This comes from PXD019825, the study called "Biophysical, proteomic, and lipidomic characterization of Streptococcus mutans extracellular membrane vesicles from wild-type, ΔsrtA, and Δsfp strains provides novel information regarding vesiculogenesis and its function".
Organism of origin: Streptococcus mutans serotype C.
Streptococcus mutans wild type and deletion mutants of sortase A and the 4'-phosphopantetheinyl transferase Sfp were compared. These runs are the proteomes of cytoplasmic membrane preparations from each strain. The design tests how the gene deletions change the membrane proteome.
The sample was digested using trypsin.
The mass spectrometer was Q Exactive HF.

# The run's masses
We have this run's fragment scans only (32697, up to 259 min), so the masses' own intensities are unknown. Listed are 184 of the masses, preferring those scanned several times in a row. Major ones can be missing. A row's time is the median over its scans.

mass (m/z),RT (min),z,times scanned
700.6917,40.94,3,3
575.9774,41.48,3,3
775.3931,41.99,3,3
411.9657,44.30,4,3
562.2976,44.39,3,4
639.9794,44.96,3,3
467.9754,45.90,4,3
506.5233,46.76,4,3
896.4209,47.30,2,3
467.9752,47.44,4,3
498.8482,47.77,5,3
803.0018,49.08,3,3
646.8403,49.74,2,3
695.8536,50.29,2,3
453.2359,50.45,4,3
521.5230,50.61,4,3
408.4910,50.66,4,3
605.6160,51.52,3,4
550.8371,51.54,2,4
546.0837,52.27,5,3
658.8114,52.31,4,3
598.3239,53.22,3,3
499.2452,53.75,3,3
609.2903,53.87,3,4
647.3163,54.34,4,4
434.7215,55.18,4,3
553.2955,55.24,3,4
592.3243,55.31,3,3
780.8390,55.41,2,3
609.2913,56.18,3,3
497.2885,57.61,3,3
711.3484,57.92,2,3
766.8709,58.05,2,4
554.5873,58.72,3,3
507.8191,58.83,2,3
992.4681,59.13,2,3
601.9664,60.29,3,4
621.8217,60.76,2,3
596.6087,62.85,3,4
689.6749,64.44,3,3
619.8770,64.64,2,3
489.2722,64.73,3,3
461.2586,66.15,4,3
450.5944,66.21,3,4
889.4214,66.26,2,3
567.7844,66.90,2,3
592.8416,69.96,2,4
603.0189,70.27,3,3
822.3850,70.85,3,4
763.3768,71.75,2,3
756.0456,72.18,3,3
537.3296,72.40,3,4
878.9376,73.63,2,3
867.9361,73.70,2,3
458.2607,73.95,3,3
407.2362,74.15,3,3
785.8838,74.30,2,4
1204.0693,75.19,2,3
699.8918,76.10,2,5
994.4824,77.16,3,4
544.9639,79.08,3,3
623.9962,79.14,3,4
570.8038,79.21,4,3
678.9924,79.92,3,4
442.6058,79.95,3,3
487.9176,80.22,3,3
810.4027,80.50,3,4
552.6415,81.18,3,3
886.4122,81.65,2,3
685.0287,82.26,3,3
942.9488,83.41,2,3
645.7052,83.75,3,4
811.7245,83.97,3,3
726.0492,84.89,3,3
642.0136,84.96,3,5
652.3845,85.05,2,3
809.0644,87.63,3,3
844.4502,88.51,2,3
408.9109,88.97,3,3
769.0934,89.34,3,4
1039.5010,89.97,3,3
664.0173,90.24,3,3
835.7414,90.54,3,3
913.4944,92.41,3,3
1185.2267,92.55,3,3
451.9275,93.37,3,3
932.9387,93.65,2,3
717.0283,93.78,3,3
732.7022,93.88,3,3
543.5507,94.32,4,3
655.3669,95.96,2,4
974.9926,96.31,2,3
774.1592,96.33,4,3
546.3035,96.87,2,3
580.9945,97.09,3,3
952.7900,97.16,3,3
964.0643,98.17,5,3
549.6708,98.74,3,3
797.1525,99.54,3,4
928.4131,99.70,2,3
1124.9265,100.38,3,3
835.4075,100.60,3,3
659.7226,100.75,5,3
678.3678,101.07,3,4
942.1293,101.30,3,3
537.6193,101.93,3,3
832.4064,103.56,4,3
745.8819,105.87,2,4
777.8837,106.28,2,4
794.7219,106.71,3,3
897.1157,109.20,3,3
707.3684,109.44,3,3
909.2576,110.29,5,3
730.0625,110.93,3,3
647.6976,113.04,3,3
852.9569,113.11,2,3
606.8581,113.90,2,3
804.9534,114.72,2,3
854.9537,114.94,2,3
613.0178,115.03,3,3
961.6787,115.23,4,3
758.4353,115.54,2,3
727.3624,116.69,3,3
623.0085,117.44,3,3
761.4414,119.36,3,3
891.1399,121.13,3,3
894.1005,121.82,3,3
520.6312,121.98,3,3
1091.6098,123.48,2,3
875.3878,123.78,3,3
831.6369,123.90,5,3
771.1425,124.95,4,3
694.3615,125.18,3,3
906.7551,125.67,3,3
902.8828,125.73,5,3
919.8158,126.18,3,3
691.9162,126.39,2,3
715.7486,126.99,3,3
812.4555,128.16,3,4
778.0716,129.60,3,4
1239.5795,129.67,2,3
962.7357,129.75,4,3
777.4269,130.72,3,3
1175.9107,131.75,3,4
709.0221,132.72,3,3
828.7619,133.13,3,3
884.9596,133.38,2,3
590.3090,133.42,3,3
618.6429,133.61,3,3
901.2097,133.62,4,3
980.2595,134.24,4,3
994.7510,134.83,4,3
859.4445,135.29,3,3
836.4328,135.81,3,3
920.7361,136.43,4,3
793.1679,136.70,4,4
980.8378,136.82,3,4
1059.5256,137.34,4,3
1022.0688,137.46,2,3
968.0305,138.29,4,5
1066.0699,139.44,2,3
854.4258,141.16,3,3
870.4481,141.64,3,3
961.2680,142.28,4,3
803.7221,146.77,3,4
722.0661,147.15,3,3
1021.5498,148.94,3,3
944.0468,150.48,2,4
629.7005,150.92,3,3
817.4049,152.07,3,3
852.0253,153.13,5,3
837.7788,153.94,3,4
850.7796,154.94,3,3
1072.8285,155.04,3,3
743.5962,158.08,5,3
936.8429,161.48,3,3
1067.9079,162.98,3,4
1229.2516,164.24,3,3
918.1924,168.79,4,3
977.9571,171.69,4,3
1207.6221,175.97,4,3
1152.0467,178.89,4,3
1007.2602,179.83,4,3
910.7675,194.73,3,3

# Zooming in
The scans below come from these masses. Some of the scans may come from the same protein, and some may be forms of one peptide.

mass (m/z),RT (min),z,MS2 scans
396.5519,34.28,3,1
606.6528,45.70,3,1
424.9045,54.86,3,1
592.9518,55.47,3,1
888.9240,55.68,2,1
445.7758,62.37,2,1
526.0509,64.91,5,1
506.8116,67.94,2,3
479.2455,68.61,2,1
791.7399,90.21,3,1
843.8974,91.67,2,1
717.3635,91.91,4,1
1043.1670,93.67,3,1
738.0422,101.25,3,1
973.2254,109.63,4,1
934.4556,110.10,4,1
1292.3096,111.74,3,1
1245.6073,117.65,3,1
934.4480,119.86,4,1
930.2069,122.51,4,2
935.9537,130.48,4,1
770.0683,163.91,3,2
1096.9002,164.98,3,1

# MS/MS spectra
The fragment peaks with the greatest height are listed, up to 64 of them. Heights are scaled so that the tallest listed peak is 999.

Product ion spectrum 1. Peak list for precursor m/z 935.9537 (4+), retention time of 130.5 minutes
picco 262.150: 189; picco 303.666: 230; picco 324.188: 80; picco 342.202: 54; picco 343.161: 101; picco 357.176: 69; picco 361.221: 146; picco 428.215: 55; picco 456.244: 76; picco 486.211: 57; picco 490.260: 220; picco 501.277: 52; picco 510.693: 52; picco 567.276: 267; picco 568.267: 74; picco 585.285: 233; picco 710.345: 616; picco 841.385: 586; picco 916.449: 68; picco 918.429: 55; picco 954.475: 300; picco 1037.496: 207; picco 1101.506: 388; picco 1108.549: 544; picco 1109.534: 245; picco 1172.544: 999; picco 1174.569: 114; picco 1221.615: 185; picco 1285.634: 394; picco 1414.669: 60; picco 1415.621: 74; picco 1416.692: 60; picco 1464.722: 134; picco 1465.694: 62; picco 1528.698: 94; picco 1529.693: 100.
Peak annotations: nothing assigned
Putative IDs: unidentified
Several fragments fit a peptide of similar m/z: ELVNEIAM[Oxidation]LMGYEVSR, 2+, precursor 935.46. Ions: y_2 262.150, b_3 342.202, y_3 361.221, b_4 456.244, y_4 490.260, b_5 585.285, y_6 710.345, y_7 841.385, b_8 916.449, y_8 954.475, y_9 1101.506, y_10 1172.544, y_11 1285.634, y_12 1414.669

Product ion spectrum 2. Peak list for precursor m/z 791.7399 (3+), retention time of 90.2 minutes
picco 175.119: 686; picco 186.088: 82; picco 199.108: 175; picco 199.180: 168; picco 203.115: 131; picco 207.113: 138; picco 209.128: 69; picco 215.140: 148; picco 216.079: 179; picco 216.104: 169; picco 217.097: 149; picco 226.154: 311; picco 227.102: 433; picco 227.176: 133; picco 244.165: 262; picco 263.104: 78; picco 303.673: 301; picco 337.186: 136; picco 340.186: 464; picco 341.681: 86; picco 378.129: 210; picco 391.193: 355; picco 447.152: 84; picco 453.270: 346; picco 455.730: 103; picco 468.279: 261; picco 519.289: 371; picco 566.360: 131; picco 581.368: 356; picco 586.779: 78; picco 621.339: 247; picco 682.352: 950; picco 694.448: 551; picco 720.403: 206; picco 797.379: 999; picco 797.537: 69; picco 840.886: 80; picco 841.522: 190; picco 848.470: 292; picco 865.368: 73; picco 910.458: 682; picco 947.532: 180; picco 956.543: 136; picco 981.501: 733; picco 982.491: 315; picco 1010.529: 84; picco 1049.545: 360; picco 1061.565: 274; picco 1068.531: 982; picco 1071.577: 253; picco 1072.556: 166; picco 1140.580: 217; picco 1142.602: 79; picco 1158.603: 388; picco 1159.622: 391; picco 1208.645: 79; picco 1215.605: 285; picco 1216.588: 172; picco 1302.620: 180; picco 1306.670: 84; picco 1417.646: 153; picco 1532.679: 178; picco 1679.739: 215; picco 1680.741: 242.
Peak annotations:
* 175.119 = y_1
* 391.193 = y_3
* 519.289 = y_4
* 682.352 = y_5
* 341.681 = y_5++
* 797.379 = y_6
* 910.458 = y_7
* 455.730 = y_7++
* 981.501 = y_8
* 1068.531 = y_9
* 1215.605 = y_10
* 1302.620 = y_11
* 1417.646 = y_12
* 1532.679 = y_13
* 1679.739 = y_14
* 226.154 = b_2
* 468.279 = b_4
* 581.368 = b_5
* 694.448 = b_6
* 841.522 = b_7
* 956.543 = b_8
* 1071.577 = b_9
* 1158.603 = b_10
* 209.128 = b_2-NH3
* 337.186 = b_3-H2O
* 1140.580 = b_10-H2O
* 199.108 = internal-PE-CO
* 199.180 = internal-IL-CO
* 227.102 = internal-PE
* 227.176 = internal-IL
* 263.104 = internal-FD
* 340.186 = internal-PEI
* 378.129 = internal-FDD
* 453.270 = internal-PEIL
* 1680.741 = y_14 isotope
Putative IDs:
1. KPEILIFDDSFSALDYKTDR, 0.99
Protein: ABC transporter, ATP-binding protein (SMU_922, Q8DUK5)

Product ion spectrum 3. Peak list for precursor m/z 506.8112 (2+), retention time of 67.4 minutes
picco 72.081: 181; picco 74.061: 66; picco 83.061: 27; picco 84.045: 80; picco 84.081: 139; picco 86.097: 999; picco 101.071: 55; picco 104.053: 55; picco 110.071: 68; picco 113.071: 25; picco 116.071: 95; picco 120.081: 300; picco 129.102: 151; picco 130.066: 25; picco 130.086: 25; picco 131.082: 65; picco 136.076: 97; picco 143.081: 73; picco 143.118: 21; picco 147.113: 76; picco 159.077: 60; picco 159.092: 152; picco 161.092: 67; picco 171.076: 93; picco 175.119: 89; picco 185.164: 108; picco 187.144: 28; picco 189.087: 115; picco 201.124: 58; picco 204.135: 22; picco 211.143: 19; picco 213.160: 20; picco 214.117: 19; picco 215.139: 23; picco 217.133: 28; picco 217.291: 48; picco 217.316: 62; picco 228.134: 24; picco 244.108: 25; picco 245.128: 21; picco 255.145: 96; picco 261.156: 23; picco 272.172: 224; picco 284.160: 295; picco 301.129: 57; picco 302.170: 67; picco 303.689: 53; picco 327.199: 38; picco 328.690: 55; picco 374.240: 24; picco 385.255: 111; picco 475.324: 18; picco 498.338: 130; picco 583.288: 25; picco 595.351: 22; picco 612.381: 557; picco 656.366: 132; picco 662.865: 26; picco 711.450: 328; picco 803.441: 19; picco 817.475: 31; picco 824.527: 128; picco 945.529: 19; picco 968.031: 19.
Peak annotations:
* 175.119 = y_1
* 272.172 = y_2
* 385.255 = y_3
* 498.338 = y_4
* 612.381 = y_5
* 711.450 = y_6
* 824.527 = y_7
* 189.087 = b_2
* 302.170 = b_3
* 255.145 = y_2-NH3
* 595.351 = y_5-NH3
* 171.076 = b_2-H2O
* 284.160 = b_3-H2O
* 161.092 = a_2
* 185.164 = internal-LV-CO
* 187.144 = internal-TL-CO
* 211.143 = internal-IP
* 213.160 = internal-LV
* 214.117 = internal-VN
* 215.139 = internal-TL
* 228.134 = internal-NL
* 72.081 = imm. V
* 74.061 = imm. T
* 86.097 = imm. L/I
Putative IDs:
1. STLVNLIPR, 0.99
Protein: ABC transporter, ATP-binding protein (SMU_922, Q8DUK5)

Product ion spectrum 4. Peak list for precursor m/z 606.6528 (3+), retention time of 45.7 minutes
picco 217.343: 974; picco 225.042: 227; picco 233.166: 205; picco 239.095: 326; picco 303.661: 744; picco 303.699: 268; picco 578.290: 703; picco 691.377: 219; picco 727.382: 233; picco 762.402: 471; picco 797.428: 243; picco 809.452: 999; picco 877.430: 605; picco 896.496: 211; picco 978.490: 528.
Peak annotations:
* 578.290 = y_5
* 691.377 = y_6
* 762.402 = y_7
* 877.430 = y_8
* 978.490 = y_9
* 727.382 = b_6
Putative IDs:
1. QRQVQSLTDALNSTTR, 0.90
Protein: ABC transporter, ATP-binding protein (SMU_922, Q8DUK5)

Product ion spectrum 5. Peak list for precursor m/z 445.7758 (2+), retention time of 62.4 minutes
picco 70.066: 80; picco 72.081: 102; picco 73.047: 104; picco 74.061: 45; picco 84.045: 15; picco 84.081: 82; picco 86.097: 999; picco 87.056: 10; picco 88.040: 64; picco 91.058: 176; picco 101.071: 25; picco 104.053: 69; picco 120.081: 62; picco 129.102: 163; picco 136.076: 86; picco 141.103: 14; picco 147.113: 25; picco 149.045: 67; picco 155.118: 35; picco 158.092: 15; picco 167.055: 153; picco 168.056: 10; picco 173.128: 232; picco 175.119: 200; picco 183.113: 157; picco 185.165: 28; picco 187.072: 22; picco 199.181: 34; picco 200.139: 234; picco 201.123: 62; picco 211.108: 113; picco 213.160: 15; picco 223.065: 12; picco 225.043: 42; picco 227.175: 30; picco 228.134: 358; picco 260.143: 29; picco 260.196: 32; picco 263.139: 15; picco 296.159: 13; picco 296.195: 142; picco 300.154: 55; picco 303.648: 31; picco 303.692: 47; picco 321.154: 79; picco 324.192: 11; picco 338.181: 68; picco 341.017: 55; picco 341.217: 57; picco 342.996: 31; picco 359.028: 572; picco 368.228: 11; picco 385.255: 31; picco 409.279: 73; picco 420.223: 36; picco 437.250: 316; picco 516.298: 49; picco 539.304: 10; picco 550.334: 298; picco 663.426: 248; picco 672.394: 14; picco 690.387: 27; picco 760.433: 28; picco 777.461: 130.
Peak annotations:
* 175.119 = y_1
* 338.181 = y_2
* 437.250 = y_3
* 550.334 = y_4
* 777.461 = y_6
* 228.134 = b_2
* 341.217 = b_3
* 158.092 = y_1-NH3
* 321.154 = y_2-NH3
* 420.223 = y_3-NH3
* 760.433 = y_6-NH3
* 211.108 = b_2-NH3
* 324.192 = b_3-NH3
* 200.139 = a_2
* 185.165 = internal-LV-CO
* 199.181 = internal-LL-CO
* 213.160 = internal-LV
* 227.175 = internal-LL
* 263.139 = internal-VY
* 72.081 = imm. V
* 86.097 = imm. L/I
* 87.056 = imm. N
* 136.076 = imm. Y
Putative IDs:
1. LNLLVYR, 0.99
Protein: ABC transporter, ATP-binding protein (SMU_922, Q8DUK5)

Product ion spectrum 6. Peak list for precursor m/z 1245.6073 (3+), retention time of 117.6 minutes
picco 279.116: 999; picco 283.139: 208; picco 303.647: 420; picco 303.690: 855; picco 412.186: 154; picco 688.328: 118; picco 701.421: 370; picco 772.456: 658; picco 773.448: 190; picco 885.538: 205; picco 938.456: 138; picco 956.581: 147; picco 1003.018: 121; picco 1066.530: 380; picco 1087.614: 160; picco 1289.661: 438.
Peak annotations:
* 701.421 = y_6
* 772.456 = y_7
* 885.538 = y_8
* 956.581 = y_9
* 1087.614 = y_10
* 1289.661 = y_12
* 279.116 = b_2
* 283.139 = internal-PNA
* 688.328 = internal-PNAEYL
Putative IDs:
1. FMLPNAEYLIHQPM[Oxidation]GGTGGGTQQSDMAIAAEQLLK at M+1, 0.55
Protein: ATP-dependent Clp protease proteolytic subunit (clpP, Q8DST7), if the peptide is right

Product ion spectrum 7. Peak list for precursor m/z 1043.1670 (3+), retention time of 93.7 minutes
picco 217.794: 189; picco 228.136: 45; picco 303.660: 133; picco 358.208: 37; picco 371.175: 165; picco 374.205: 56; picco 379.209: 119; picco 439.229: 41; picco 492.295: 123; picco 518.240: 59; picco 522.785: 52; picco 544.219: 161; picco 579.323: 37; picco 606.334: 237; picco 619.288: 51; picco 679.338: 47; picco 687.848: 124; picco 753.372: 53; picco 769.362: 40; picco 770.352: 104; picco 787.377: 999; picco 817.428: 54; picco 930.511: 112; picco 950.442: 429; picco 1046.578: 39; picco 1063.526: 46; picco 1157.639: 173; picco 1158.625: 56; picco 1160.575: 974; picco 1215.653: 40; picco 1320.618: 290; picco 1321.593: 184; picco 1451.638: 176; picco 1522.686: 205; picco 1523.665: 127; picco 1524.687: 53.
Peak annotations:
* 358.208 = y_3
* 518.240 = y_4
* 619.288 = y_5
* 787.377 = y_7
* 950.442 = y_8
* 1063.526 = y_9
* 1160.575 = y_10
* 1320.618 = y_11
* 1451.638 = y_12
* 1522.686 = y_13
* 379.209 = b_4
* 492.295 = b_5
* 606.334 = b_6
* 817.428 = b_8
* 930.511 = b_9
* 522.785 = b_10++
* 1157.639 = b_11
* 579.323 = b_11++
* 687.848 = b_13++
* 753.372 = b_14++
* 769.362 = y_7-H2O
* 770.352 = y_7-NH3
* 679.338 = b_13-NH3++
* 228.136 = internal-IN
* 371.175 = internal-C[Carbamidomethyl]PI
* 374.205 = internal-PIY
* 439.229 = internal-INPN
* 544.219 = internal-PATC[Carbamidomethyl]N
Putative IDs:
1. IGHAINPNLNIGC[Carbamidomethyl]MVAMC[Carbamidomethyl]PIYPATC[Carbamidomethyl]NPK at M+1, 0.99
Protein: 6-phospho-beta-glucosidase (IGS65_000735, A0AAX1K2V6)

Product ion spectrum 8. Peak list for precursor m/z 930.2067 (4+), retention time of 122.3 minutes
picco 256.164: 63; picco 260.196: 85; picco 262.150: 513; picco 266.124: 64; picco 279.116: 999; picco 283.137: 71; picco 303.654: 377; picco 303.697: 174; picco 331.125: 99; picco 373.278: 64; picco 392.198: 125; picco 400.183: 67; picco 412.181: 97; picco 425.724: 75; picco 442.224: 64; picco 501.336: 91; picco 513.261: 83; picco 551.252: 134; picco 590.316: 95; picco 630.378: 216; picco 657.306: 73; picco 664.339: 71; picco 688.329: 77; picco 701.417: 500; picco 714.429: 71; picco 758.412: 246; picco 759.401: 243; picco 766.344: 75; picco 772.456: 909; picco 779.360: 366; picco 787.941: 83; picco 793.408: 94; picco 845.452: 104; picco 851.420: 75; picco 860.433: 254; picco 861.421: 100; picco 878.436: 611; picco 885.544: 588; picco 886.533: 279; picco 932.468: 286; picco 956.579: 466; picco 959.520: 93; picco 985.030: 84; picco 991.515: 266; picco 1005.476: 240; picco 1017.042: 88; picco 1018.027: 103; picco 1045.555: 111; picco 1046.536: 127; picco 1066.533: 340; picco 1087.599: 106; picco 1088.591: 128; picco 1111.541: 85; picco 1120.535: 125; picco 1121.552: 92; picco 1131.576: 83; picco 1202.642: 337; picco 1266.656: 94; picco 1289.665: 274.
Peak annotations:
* 260.196 = y_2
* 373.278 = y_3
* 501.336 = y_4
* 630.378 = y_5
* 701.417 = y_6
* 772.456 = y_7
* 885.544 = y_8
* 956.579 = y_9
* 1087.599 = y_10
* 1202.642 = y_11
* 1289.665 = y_12
* 279.116 = b_2
* 392.198 = b_3
* 657.306 = b_6-NH3
* 256.164 = internal-AIA
* 266.124 = internal-HQ
* 283.137 = internal-PNA
* 331.125 = internal-QSD
* 400.183 = internal-AAEQ
* 412.181 = internal-PNAE
* 688.329 = internal-PNAEYL
Putative IDs:
1. FMLPNAEYLIHQPMGGTGGGTQQSDMAIAAEQLLK, 0.90
Protein: ATP-dependent Clp protease proteolytic subunit (clpP, Q8DST7)

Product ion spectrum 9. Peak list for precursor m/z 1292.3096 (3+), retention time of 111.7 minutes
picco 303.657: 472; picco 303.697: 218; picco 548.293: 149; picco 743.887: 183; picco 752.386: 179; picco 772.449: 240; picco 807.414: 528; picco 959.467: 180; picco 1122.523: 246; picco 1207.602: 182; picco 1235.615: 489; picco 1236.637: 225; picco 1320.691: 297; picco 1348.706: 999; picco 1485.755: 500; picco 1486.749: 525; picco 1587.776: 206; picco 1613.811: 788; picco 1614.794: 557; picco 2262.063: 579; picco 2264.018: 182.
Peak annotations:
* 772.449 = y_7
* 548.293 = b_4
* 959.467 = b_8
* 1122.523 = b_9
* 1235.615 = b_10
* 1348.706 = b_11
* 1485.755 = b_12
* 1613.811 = b_13
* 807.414 = b_13++
* 1486.749 = b_12 isotope
Putative IDs:
1. RFMLPNAEYLIHQPMGGTGGGTQQSDMAIAAEQLLK at M+1, 0.50
2. RFMLPNAEYLIHQPMGGTGGGTQ[Deamidated]QSDMAIAAEQLLK, 0.05
3. RFMLPNAEYLIHQPMGGTGGGTQQ[Deamidated]SDMAIAAEQLLK, 0.05
The extra dalton could be deamidation or an isotope peak.
Protein: ATP-dependent Clp protease proteolytic subunit (clpP, Q8DST7), if the peptide is right

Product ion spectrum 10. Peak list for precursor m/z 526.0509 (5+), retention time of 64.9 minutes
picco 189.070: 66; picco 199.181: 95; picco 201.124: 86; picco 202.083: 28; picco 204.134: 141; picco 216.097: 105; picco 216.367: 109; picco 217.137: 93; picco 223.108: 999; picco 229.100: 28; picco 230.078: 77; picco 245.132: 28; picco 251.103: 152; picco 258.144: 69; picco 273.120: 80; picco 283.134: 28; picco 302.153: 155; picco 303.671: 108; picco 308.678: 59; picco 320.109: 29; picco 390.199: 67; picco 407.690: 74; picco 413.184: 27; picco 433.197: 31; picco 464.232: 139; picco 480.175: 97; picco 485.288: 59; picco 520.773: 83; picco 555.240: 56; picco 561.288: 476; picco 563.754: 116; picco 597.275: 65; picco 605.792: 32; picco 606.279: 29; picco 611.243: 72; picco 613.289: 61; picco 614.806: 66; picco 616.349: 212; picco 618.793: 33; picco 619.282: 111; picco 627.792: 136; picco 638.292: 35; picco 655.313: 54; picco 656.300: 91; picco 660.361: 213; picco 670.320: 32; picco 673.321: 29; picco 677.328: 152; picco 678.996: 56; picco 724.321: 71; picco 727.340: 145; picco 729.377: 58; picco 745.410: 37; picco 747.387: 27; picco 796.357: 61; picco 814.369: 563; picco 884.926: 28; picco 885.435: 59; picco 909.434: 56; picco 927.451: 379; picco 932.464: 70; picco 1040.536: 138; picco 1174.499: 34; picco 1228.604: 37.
Peak annotations: nothing assigned
Putative IDs: unassigned
Several fragments fit a peptide of similar m/z: KMMGLVSQGMILSAEHADGK, 4+, precursor 526.52. Ions: y_2 204.134, y_4 390.199, b_5 561.288, y_6 656.300, b_6 660.361, y_7 727.340, b_7 747.387, y_8 814.369, y_9 927.451, b_9 932.464, y_10 1040.536, y_12 1228.604

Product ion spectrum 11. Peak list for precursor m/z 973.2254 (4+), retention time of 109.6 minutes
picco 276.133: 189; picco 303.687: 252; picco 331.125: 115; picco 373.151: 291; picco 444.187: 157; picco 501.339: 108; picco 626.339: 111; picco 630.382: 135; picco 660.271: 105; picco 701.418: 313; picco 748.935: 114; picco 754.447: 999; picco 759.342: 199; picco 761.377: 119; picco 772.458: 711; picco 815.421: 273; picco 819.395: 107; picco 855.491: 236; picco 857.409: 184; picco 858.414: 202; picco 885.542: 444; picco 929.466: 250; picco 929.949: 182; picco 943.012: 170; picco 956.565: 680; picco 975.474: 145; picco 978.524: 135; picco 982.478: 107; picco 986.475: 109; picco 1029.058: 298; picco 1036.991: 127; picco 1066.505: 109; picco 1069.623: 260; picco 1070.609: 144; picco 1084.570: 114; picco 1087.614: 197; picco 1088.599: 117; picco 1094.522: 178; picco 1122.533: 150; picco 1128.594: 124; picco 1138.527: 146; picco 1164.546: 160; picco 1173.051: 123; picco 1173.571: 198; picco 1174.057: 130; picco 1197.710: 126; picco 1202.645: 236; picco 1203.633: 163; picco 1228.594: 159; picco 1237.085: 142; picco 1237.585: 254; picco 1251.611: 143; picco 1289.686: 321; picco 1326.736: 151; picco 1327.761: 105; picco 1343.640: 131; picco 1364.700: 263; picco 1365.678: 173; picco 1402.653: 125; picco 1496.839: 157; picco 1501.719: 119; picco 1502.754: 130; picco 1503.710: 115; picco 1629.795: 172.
Relative to scan 8, this peptide measures about 172.07 Da heavier. Shared peaks include that scan's y_5, y_6, y_7, y_8, y_9, y_10, y_11 and y_12.
Peak annotations:
* 501.339 = y_4
* 630.382 = y_5
* 701.418 = y_6
* 772.458 = y_7
* 885.542 = y_8
* 956.565 = y_9
* 1087.614 = y_10
* 1202.645 = y_11
* 1289.686 = y_12
* 975.474 = b_8
* 1138.527 = b_9
* 1251.611 = b_10
* 1364.700 = b_11
* 1629.795 = b_13
* 815.421 = b_13++
* 929.466 = b_15++
* 986.475 = b_17++
* 1036.991 = b_18++
* 1122.533 = b_21++
* 1173.051 = b_22++
* 1237.085 = b_23++
* 754.447 = y_7-H2O
* 1069.623 = y_10-H2O
* 1070.609 = y_10-NH3
* 1164.546 = b_22-NH3++
* 1228.594 = b_23-NH3++
* 331.125 = internal-QSD
* 444.187 = internal-PMGGT
* 1237.585 = b_23++ isotope
Putative IDs:
1. RFM[Oxidation]LPNAEYLIHQPMGGTGGGTQQSDMAIAAEQLLK, 0.90
Protein: ATP-dependent Clp protease proteolytic subunit (clpP, Q8DST7)

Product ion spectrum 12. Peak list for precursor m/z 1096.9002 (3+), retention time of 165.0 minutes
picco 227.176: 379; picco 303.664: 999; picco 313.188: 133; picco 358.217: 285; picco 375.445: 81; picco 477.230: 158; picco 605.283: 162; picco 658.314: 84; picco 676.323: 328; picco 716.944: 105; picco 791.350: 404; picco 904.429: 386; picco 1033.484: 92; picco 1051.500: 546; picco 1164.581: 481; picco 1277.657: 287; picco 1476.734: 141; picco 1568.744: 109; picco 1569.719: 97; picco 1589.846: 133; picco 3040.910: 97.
Peak annotations:
* 477.230 = y_4
* 605.283 = y_5
* 676.323 = y_6
* 791.350 = y_7
* 904.429 = y_8
* 1051.500 = y_9
* 1164.581 = y_10
* 1277.657 = y_11
* 1589.846 = y_14
* 227.176 = b_2
* 358.217 = b_3
* 658.314 = y_6-H2O
* 1033.484 = y_9-H2O
* 1568.744 = b_15-H2O
* 1569.719 = b_15-NH3
* 313.188 = internal-IAQ
Putative IDs:
1. IIMLTGPVEDNMANSIIAQLLFLDAQDNTK, 0.90
Protein: ATP-dependent Clp protease proteolytic subunit (clpP, Q8DST7)

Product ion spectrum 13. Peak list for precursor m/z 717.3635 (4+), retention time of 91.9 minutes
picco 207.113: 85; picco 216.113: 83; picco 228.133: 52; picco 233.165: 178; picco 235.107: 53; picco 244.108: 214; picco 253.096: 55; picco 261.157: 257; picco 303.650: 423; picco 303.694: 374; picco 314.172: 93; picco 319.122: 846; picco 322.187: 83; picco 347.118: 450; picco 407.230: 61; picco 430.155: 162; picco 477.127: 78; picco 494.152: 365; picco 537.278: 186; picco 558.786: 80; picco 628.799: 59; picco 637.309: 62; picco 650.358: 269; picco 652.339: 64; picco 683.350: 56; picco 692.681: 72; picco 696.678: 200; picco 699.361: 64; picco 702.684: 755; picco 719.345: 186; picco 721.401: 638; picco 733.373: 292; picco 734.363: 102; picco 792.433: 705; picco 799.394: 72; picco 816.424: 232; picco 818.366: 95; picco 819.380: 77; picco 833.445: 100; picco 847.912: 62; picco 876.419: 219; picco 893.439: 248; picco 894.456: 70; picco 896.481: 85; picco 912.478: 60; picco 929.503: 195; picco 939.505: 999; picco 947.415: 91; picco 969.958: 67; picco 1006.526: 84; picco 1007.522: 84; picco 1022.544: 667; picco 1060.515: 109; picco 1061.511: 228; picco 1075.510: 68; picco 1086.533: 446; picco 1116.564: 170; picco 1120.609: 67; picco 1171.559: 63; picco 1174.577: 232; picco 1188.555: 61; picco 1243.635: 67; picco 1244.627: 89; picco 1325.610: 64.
Peak annotations:
* 261.157 = y_3
* 818.366 = y_8
* 947.415 = y_9
* 1060.515 = y_10
* 1188.555 = y_11
* 1325.610 = y_12
* 734.363 = y_14++
* 847.912 = y_17++
* 876.419 = y_18++
* 733.373 = y_21+++
* 816.424 = b_7
* 929.503 = b_8
* 702.684 = b_20+++
* 1171.559 = y_11-NH3
* 652.339 = b_6-NH3
* 799.394 = b_7-NH3
* 912.478 = b_8-NH3
* 228.133 = internal-GAV
Putative IDs:
1. SKLPENFLWGGAVAAHQLEGGWQEGGK, 0.99
Protein: 6-phospho-beta-glucosidase (IGS65_000735, A0AAX1K2V6)

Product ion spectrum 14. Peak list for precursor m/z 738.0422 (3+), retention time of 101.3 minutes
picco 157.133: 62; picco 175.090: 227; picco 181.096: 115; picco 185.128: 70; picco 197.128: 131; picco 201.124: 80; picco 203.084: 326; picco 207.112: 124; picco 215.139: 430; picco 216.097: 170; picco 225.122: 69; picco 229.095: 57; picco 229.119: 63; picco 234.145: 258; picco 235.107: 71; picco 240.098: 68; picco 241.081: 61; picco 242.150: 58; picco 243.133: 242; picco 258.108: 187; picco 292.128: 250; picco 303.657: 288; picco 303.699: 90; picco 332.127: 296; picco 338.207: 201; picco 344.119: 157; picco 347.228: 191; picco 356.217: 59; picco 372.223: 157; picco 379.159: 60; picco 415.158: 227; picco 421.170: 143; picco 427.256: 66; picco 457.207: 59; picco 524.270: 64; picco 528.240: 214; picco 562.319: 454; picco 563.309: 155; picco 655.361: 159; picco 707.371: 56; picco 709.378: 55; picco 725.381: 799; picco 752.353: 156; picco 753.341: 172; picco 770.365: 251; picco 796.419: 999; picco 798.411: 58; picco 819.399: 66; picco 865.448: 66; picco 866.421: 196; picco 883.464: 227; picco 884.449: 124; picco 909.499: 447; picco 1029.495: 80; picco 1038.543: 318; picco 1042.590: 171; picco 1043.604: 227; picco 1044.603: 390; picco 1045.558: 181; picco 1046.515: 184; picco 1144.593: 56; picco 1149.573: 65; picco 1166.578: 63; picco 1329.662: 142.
Peak annotations:
* 234.145 = y_2
* 347.228 = y_3
* 562.319 = y_5
* 725.381 = y_6
* 796.419 = y_7
* 909.499 = y_8
* 1038.543 = y_9
* 1329.662 = y_11
* 243.133 = b_2
* 356.217 = b_3
* 427.256 = b_4
* 770.365 = b_7
* 1046.515 = b_9
* 707.371 = y_6-H2O
* 1149.573 = y_10-NH3
* 225.122 = b_2-H2O
* 338.207 = b_3-H2O
* 524.270 = b_5-NH3
* 752.353 = b_7-H2O
* 753.341 = b_7-NH3
* 865.448 = b_8-H2O
* 866.421 = b_8-NH3
* 1029.495 = b_9-NH3
* 215.139 = a_2
* 157.133 = internal-LA-CO
* 185.128 = internal-LA
* 201.124 = internal-LS
* 207.112 = internal-AY-CO
* 216.097 = internal-SQ
* 229.095 = internal-NN
* 229.119 = internal-DI
* 235.107 = internal-AY
* 240.098 = internal-QE-H2O
* 242.150 = internal-QL
* 258.108 = internal-QE
* 292.128 = internal-YQ
* 344.119 = internal-NND
* 379.159 = internal-YSQ
* 415.158 = internal-ANND
* 421.170 = internal-YQE
Putative IDs:
1. ELLANNDIYQEIAYSQLSK, 0.99
Protein: ABC transporter, ATP-binding protein (SMU_922, Q8DUK5)

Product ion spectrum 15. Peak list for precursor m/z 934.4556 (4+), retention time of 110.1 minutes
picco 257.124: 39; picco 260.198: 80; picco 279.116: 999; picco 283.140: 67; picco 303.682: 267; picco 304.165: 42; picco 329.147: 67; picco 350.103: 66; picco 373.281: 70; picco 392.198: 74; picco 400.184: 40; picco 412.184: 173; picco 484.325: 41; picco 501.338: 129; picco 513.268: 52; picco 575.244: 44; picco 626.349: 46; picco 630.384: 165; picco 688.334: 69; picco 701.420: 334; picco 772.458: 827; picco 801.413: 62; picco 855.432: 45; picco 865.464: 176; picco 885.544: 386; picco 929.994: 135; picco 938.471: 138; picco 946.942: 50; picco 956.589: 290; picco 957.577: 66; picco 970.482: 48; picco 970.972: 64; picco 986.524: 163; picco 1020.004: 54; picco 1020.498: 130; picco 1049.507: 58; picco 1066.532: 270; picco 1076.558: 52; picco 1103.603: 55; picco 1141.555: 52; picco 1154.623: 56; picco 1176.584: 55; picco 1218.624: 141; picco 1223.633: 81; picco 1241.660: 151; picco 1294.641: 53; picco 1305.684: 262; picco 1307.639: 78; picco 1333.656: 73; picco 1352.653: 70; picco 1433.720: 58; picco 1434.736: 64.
Peak annotations:
* 260.198 = y_2
* 373.281 = y_3
* 501.338 = y_4
* 630.384 = y_5
* 701.420 = y_6
* 772.458 = y_7
* 885.544 = y_8
* 956.589 = y_9
* 1103.603 = y_10
* 1218.624 = y_11
* 1305.684 = y_12
* 1433.720 = y_13
* 279.116 = b_2
* 392.198 = b_3
* 970.482 = b_18-H2O++
* 970.972 = b_18-NH3++
* 257.124 = internal-QQ
* 283.140 = internal-PNA
* 329.147 = internal-AEQ
* 350.103 = internal-SDM[Oxidation]
* 400.184 = internal-AAEQ
* 412.184 = internal-PNAE
* 575.244 = internal-PNAEY
* 688.334 = internal-PNAEYL
* 1434.736 = y_13 isotope
Putative IDs:
1. FMLPNAEYLIHQPMGGTGGGTQQSDM[Oxidation]AIAAEQLLK at M+1, 0.75
2. FMLPN[Deamidated]AEYLIHQPMGGTGGGTQQSDM[Oxidation]AIAAEQLLK, 0.10
The extra dalton could be deamidation or an isotope peak.
Protein: ATP-dependent Clp protease proteolytic subunit (clpP, Q8DST7)

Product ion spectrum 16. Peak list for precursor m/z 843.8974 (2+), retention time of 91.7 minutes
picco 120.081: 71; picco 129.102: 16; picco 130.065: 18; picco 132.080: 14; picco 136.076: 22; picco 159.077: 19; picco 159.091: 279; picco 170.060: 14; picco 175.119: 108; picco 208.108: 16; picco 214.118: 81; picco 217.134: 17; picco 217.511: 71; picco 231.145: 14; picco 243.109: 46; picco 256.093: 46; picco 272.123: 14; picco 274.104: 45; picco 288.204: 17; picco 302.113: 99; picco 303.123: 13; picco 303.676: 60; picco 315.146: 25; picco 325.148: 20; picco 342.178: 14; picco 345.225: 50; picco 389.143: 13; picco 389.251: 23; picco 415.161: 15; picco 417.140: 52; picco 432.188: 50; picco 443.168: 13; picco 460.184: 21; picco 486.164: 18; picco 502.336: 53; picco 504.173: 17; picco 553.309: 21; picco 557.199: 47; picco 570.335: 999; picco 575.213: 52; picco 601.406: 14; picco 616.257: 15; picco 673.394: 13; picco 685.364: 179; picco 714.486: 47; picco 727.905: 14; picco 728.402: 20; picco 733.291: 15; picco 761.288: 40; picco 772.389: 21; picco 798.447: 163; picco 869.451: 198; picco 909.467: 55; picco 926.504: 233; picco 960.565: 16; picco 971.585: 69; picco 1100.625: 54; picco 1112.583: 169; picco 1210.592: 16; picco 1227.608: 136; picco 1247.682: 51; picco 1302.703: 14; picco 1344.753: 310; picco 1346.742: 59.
Peak annotations:
* 175.119 = y_1
* 288.204 = y_2
* 345.225 = y_3
* 570.335 = y_5
* 685.364 = y_6
* 798.447 = y_7
* 926.504 = y_8
* 1112.583 = y_9
* 1227.608 = y_10
* 159.077 = b_2
* 274.104 = b_3
* 460.184 = b_4
* 575.213 = b_5
* 761.288 = b_6
* 553.309 = y_5-NH3
* 1210.592 = y_10-NH3
* 256.093 = b_3-H2O
* 557.199 = b_5-H2O
* 432.188 = a_4
* 733.291 = a_6
* 302.113 = internal-DW
* 315.146 = internal-WQ
* 389.143 = internal-SDW
* 417.140 = internal-DWD
* 504.173 = internal-SDWD
* 159.091 = imm. W
Putative IDs:
1. ASDWDWQIDPQGLR, 0.99
Protein: 6-phospho-beta-glucosidase (IGS65_000735, A0AAX1K2V6)

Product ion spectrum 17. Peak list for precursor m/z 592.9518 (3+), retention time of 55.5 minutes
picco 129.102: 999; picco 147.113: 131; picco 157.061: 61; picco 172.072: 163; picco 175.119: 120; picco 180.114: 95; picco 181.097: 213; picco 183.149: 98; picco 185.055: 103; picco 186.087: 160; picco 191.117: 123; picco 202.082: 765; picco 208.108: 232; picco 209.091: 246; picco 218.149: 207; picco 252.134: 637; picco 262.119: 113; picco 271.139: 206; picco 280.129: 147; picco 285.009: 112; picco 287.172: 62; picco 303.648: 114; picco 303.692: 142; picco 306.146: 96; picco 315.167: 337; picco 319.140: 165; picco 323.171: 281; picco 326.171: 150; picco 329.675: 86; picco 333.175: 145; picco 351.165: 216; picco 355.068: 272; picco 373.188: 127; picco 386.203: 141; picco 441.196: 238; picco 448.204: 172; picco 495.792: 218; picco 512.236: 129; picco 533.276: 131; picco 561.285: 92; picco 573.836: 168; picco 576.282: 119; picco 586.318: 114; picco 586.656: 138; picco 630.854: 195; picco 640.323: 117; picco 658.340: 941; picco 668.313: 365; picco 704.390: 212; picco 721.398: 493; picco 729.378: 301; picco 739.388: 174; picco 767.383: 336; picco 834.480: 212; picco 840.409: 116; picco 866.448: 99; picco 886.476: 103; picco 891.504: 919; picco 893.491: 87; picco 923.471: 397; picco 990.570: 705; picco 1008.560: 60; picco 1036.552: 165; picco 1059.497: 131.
Peak annotations:
* 147.113 = y_1
* 218.149 = y_2
* 333.175 = y_3
* 448.204 = y_4
* 561.285 = y_5
* 658.340 = y_6
* 329.675 = y_6++
* 729.378 = y_7
* 1059.497 = y_10
* 202.082 = b_2
* 315.167 = b_3
* 386.203 = b_4
* 533.276 = b_5
* 129.102 = y_1-H2O
* 640.323 = y_6-H2O
* 840.409 = y_8-NH3
* 185.055 = b_2-NH3
* 287.172 = a_3
* 326.171 = internal-PLD
* 441.196 = internal-PLDD
* 512.236 = internal-PLDDA
Putative IDs:
1. SNIAFGQSDQAPLDDAK, 0.99
Protein: ABC transporter, ATP-binding protein (SMU_922, Q8DUK5)
Probable co-eluting peptide: QPAAFNGVVGIKPTYGR, 3+, precursor 592.32. Ions: y_1 175.119, y_6 721.398, y_7 834.480, y_8 891.504, y_9 990.570

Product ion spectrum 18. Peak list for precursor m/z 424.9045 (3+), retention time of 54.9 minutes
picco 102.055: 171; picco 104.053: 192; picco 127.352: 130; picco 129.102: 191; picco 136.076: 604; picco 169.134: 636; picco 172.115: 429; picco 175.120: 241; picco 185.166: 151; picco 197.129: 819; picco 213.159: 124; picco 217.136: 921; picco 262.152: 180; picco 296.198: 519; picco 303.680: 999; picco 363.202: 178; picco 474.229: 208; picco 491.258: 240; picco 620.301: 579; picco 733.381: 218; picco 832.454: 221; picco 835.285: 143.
Peak annotations:
* 175.120 = y_1
* 262.152 = y_2
* 363.202 = y_3
* 491.258 = y_4
* 620.301 = y_5
* 733.381 = y_6
* 832.454 = y_7
* 474.229 = y_4-NH3
* 217.136 = a_2
* 296.198 = internal-PVV
* 102.055 = imm. E
* 104.053 = imm. M
Putative IDs:
1. MIPVVIEQTSR, 0.99
Protein: ATP-dependent Clp protease proteolytic subunit (clpP, Q8DST7)

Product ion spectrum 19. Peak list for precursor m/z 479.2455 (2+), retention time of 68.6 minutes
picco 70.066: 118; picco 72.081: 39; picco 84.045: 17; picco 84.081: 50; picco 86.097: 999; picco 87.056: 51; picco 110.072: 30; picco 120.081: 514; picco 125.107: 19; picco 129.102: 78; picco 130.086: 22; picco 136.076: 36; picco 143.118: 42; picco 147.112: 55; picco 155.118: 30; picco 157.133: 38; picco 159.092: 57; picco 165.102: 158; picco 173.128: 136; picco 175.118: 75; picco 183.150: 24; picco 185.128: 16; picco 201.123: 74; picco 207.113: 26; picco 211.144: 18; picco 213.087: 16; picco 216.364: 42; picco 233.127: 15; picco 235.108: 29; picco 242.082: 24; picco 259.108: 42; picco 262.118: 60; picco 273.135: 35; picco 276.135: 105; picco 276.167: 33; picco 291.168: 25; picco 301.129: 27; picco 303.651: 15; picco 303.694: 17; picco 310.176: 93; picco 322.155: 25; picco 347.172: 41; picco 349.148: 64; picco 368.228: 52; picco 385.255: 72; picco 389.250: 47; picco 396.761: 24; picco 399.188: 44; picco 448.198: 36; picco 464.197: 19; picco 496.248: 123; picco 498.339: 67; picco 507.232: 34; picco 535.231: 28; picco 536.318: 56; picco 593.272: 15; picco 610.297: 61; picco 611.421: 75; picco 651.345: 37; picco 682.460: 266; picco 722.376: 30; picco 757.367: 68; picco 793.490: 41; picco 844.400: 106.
Peak annotations:
* 147.112 = y_1
* 310.176 = y_2
* 496.248 = y_3
* 610.297 = y_4
* 757.367 = y_5
* 844.400 = y_6
* 201.123 = b_2
* 129.102 = y_1-H2O
* 130.086 = y_1-NH3
* 593.272 = y_4-NH3
* 173.128 = a_2
* 207.113 = internal-SF-CO
* 235.108 = internal-SF
* 262.118 = internal-FN
* 273.135 = internal-NW-CO
* 301.129 = internal-NW
* 349.148 = internal-SFN
* 448.198 = internal-FNW
* 535.231 = internal-SFNW
* 84.081 = imm. K-NH3
* 86.097 = imm. L/I
* 87.056 = imm. N
* 120.081 = imm. F
* 136.076 = imm. Y
* 159.092 = imm. W
Putative IDs:
1. LSFNWYK, 0.99
Protein: 6-phospho-beta-glucosidase (IGS65_000735, A0AAX1K2V6)
Probable co-eluting peptide: FQAILPLR, 2+, precursor 479.30. Ions: y_1 175.118, b_2 276.135, b_3 347.172, y_3 385.255, y_4 498.339, y_5 611.421, y_6 682.460

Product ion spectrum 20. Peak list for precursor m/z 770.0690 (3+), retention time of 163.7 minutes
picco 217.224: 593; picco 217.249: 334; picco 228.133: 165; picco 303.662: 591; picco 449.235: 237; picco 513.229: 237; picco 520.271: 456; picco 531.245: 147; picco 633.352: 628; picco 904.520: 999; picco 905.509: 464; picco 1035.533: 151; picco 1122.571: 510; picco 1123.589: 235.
Peak annotations:
* 449.235 = y_5
* 520.271 = y_6
* 633.352 = y_7
* 904.520 = y_10
* 1035.533 = y_11
* 1122.571 = y_12
* 531.245 = b_5
* 513.229 = b_5-H2O
* 228.133 = internal-VQ
Putative IDs:
1. SDVQTIVMGIAASMGTIIASSGAK, 0.90
Protein: ATP-dependent Clp protease proteolytic subunit (clpP, Q8DST7)

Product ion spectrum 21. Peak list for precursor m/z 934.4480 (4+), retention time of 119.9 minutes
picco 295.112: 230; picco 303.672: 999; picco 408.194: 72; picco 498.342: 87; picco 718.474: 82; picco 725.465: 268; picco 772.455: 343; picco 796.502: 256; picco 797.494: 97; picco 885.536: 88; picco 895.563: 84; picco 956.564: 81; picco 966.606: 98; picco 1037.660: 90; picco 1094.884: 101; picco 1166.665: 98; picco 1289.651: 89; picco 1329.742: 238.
Peak annotations:
* 772.455 = y_7
* 885.536 = y_8
* 956.564 = y_9
* 1289.651 = y_12
* 295.112 = b_2
* 408.194 = b_3
Putative IDs:
1. FM[Oxidation]LPN[Deamidated]AEYLIHQPMGGTGGGTQQSDMAIAAEQLLK, 0.30
2. FM[Oxidation]LPNAEYLIHQPMGGTGGGTQQSDMAIAAEQLLK at M+1, 0.05
3. FM[Oxidation]LPNAEYLIHQPMGGTGGGTQ[Deamidated]QSDMAIAAEQLLK, 0.05
4. FM[Oxidation]LPNAEYLIHQ[Deamidated]PMGGTGGGTQQSDMAIAAEQLLK, 0.05
The extra dalton could be deamidation or an isotope peak.
Protein: ATP-dependent Clp protease proteolytic subunit (clpP, Q8DST7), if the peptide is right

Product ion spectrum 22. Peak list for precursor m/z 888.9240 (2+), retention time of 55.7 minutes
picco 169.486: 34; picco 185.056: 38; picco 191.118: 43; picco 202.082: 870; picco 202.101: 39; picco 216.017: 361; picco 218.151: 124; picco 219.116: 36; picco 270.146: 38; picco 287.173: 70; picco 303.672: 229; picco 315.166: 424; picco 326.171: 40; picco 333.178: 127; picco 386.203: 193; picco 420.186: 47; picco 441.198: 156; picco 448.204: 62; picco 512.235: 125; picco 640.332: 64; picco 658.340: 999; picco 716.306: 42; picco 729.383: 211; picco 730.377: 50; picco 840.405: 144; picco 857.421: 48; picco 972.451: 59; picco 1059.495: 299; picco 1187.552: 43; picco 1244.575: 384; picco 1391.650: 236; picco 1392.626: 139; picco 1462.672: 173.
Same neutral mass as scan 17, at another charge and at about the same time. The peaks in common include that scan's b_3, b_4, y_2, y_3, y_4, y_6, y_7 and y_10.
Peak annotations:
* 218.151 = y_2
* 333.178 = y_3
* 448.204 = y_4
* 658.340 = y_6
* 729.383 = y_7
* 1059.495 = y_10
* 1187.552 = y_11
* 1244.575 = y_12
* 1391.650 = y_13
* 1462.672 = y_14
* 202.082 = b_2
* 315.166 = b_3
* 386.203 = b_4
* 640.332 = y_6-H2O
* 840.405 = y_8-NH3
* 185.056 = b_2-NH3
* 287.173 = a_3
* 326.171 = internal-PLD
* 420.186 = internal-FGQS
* 441.198 = internal-PLDD
* 512.235 = internal-PLDDA
Putative IDs:
1. SNIAFGQSDQAPLDDAK, 0.99
Protein: ABC transporter, ATP-binding protein (SMU_922, Q8DUK5)

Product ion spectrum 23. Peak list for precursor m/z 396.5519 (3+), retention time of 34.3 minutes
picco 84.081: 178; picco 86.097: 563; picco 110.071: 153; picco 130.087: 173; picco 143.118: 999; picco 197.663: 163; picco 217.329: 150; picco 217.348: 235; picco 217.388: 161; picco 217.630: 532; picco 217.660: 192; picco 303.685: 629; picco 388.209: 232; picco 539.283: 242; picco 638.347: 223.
Peak annotations:
* 539.283 = y_5
* 638.347 = y_6
* 388.209 = y_7++
* 130.087 = y_1-NH3
* 143.118 = a_2
* 84.081 = imm. K-NH3
* 86.097 = imm. L/I
* 110.071 = imm. H
Putative IDs:
1. AVIEHVSFSAK, 0.90
Protein: ABC transporter, ATP-binding protein (SMU_922, Q8DUK5)

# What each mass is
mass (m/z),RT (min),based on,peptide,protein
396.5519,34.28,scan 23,AVIEHVSFSAK,"ABC transporter, ATP-binding protein (Q8DUK5)"
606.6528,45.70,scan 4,QRQVQSLTDALNSTTR,"ABC transporter, ATP-binding protein (Q8DUK5)"
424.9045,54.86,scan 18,MIPVVIEQTSR,clpP
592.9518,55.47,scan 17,SNIAFGQSDQAPLDDAK,"ABC transporter, ATP-binding protein (Q8DUK5)"
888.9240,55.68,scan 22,SNIAFGQSDQAPLDDAK,"ABC transporter, ATP-binding protein (Q8DUK5)"
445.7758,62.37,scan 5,LNLLVYR,"ABC transporter, ATP-binding protein (Q8DUK5)"
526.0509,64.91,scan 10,unlabelled,-
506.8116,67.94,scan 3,STLVNLIPR,"ABC transporter, ATP-binding protein (Q8DUK5)"
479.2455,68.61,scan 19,LSFNWYK,6-phospho-beta-glucosidase (A0AAX1K2V6)
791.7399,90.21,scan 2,KPEILIFDDSFSALDYKTDR,"ABC transporter, ATP-binding protein (Q8DUK5)"
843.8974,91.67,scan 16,ASDWDWQIDPQGLR,6-phospho-beta-glucosidase (A0AAX1K2V6)
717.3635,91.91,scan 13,SKLPENFLWGGAVAAHQLEGGWQEGGK,6-phospho-beta-glucosidase (A0AAX1K2V6)
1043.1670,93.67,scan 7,IGHAINPNLNIGC[Carbamidomethyl]MVAMC[Carbamidomethyl]PIYPATC[Carbamidomethyl]NPK at M+1,6-phospho-beta-glucosidase (A0AAX1K2V6)
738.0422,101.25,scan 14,ELLANNDIYQEIAYSQLSK,"ABC transporter, ATP-binding protein (Q8DUK5)"
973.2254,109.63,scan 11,RFM[Oxidation]LPNAEYLIHQPMGGTGGGTQQSDMAIAAEQLLK,clpP
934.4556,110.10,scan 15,FMLPNAEYLIHQPMGGTGGGTQQSDM[Oxidation]AIAAEQLLK at M+1 (uncertain),clpP
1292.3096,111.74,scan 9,RFMLPNAEYLIHQPMGGTGGGTQQSDMAIAAEQLLK at M+1 (only a guess),"clpP, if the peptide is right"
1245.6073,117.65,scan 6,FMLPNAEYLIHQPM[Oxidation]GGTGGGTQQSDMAIAAEQLLK at M+1 (uncertain),"clpP, if the peptide is right"
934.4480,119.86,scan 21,FM[Oxidation]LPN[Deamidated]AEYLIHQPMGGTGGGTQQSDMAIAAEQLLK (only a guess),"clpP, if the peptide is right"
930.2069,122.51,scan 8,FMLPNAEYLIHQPMGGTGGGTQQSDMAIAAEQLLK,clpP
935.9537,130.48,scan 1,unlabelled,-
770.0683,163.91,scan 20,SDVQTIVMGIAASMGTIIASSGAK,clpP
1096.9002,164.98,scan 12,IIMLTGPVEDNMANSIIAQLLFLDAQDNTK,clpP

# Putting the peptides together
- Scans 2, 3, 4, 5, 14, 17, 22 and 23: 7 peptides of ABC transporter, ATP-binding protein (SMU_922, Q8DUK5). These scans cover residues 183-198, 230-236, 366-376, 392-400, 444-460, 509-528 and 575-593 of its 600 residues.
- Scans 7, 13, 16 and 19: 4 peptides of 6-phospho-beta-glucosidase (IGS65_000735, A0AAX1K2V6). These scans cover residues 2-28, 224-251, 344-357 and 461-467 of its 477 residues.
- Scans 8, 11, 12, 15, 18 and 20: 5 peptides of ATP-dependent Clp protease proteolytic subunit (clpP, Q8DST7). These scans cover residues 1-11, 27-56, 84-107 and 110-145 of its 196 residues. Scans 6, 9 and 21 may belong here too.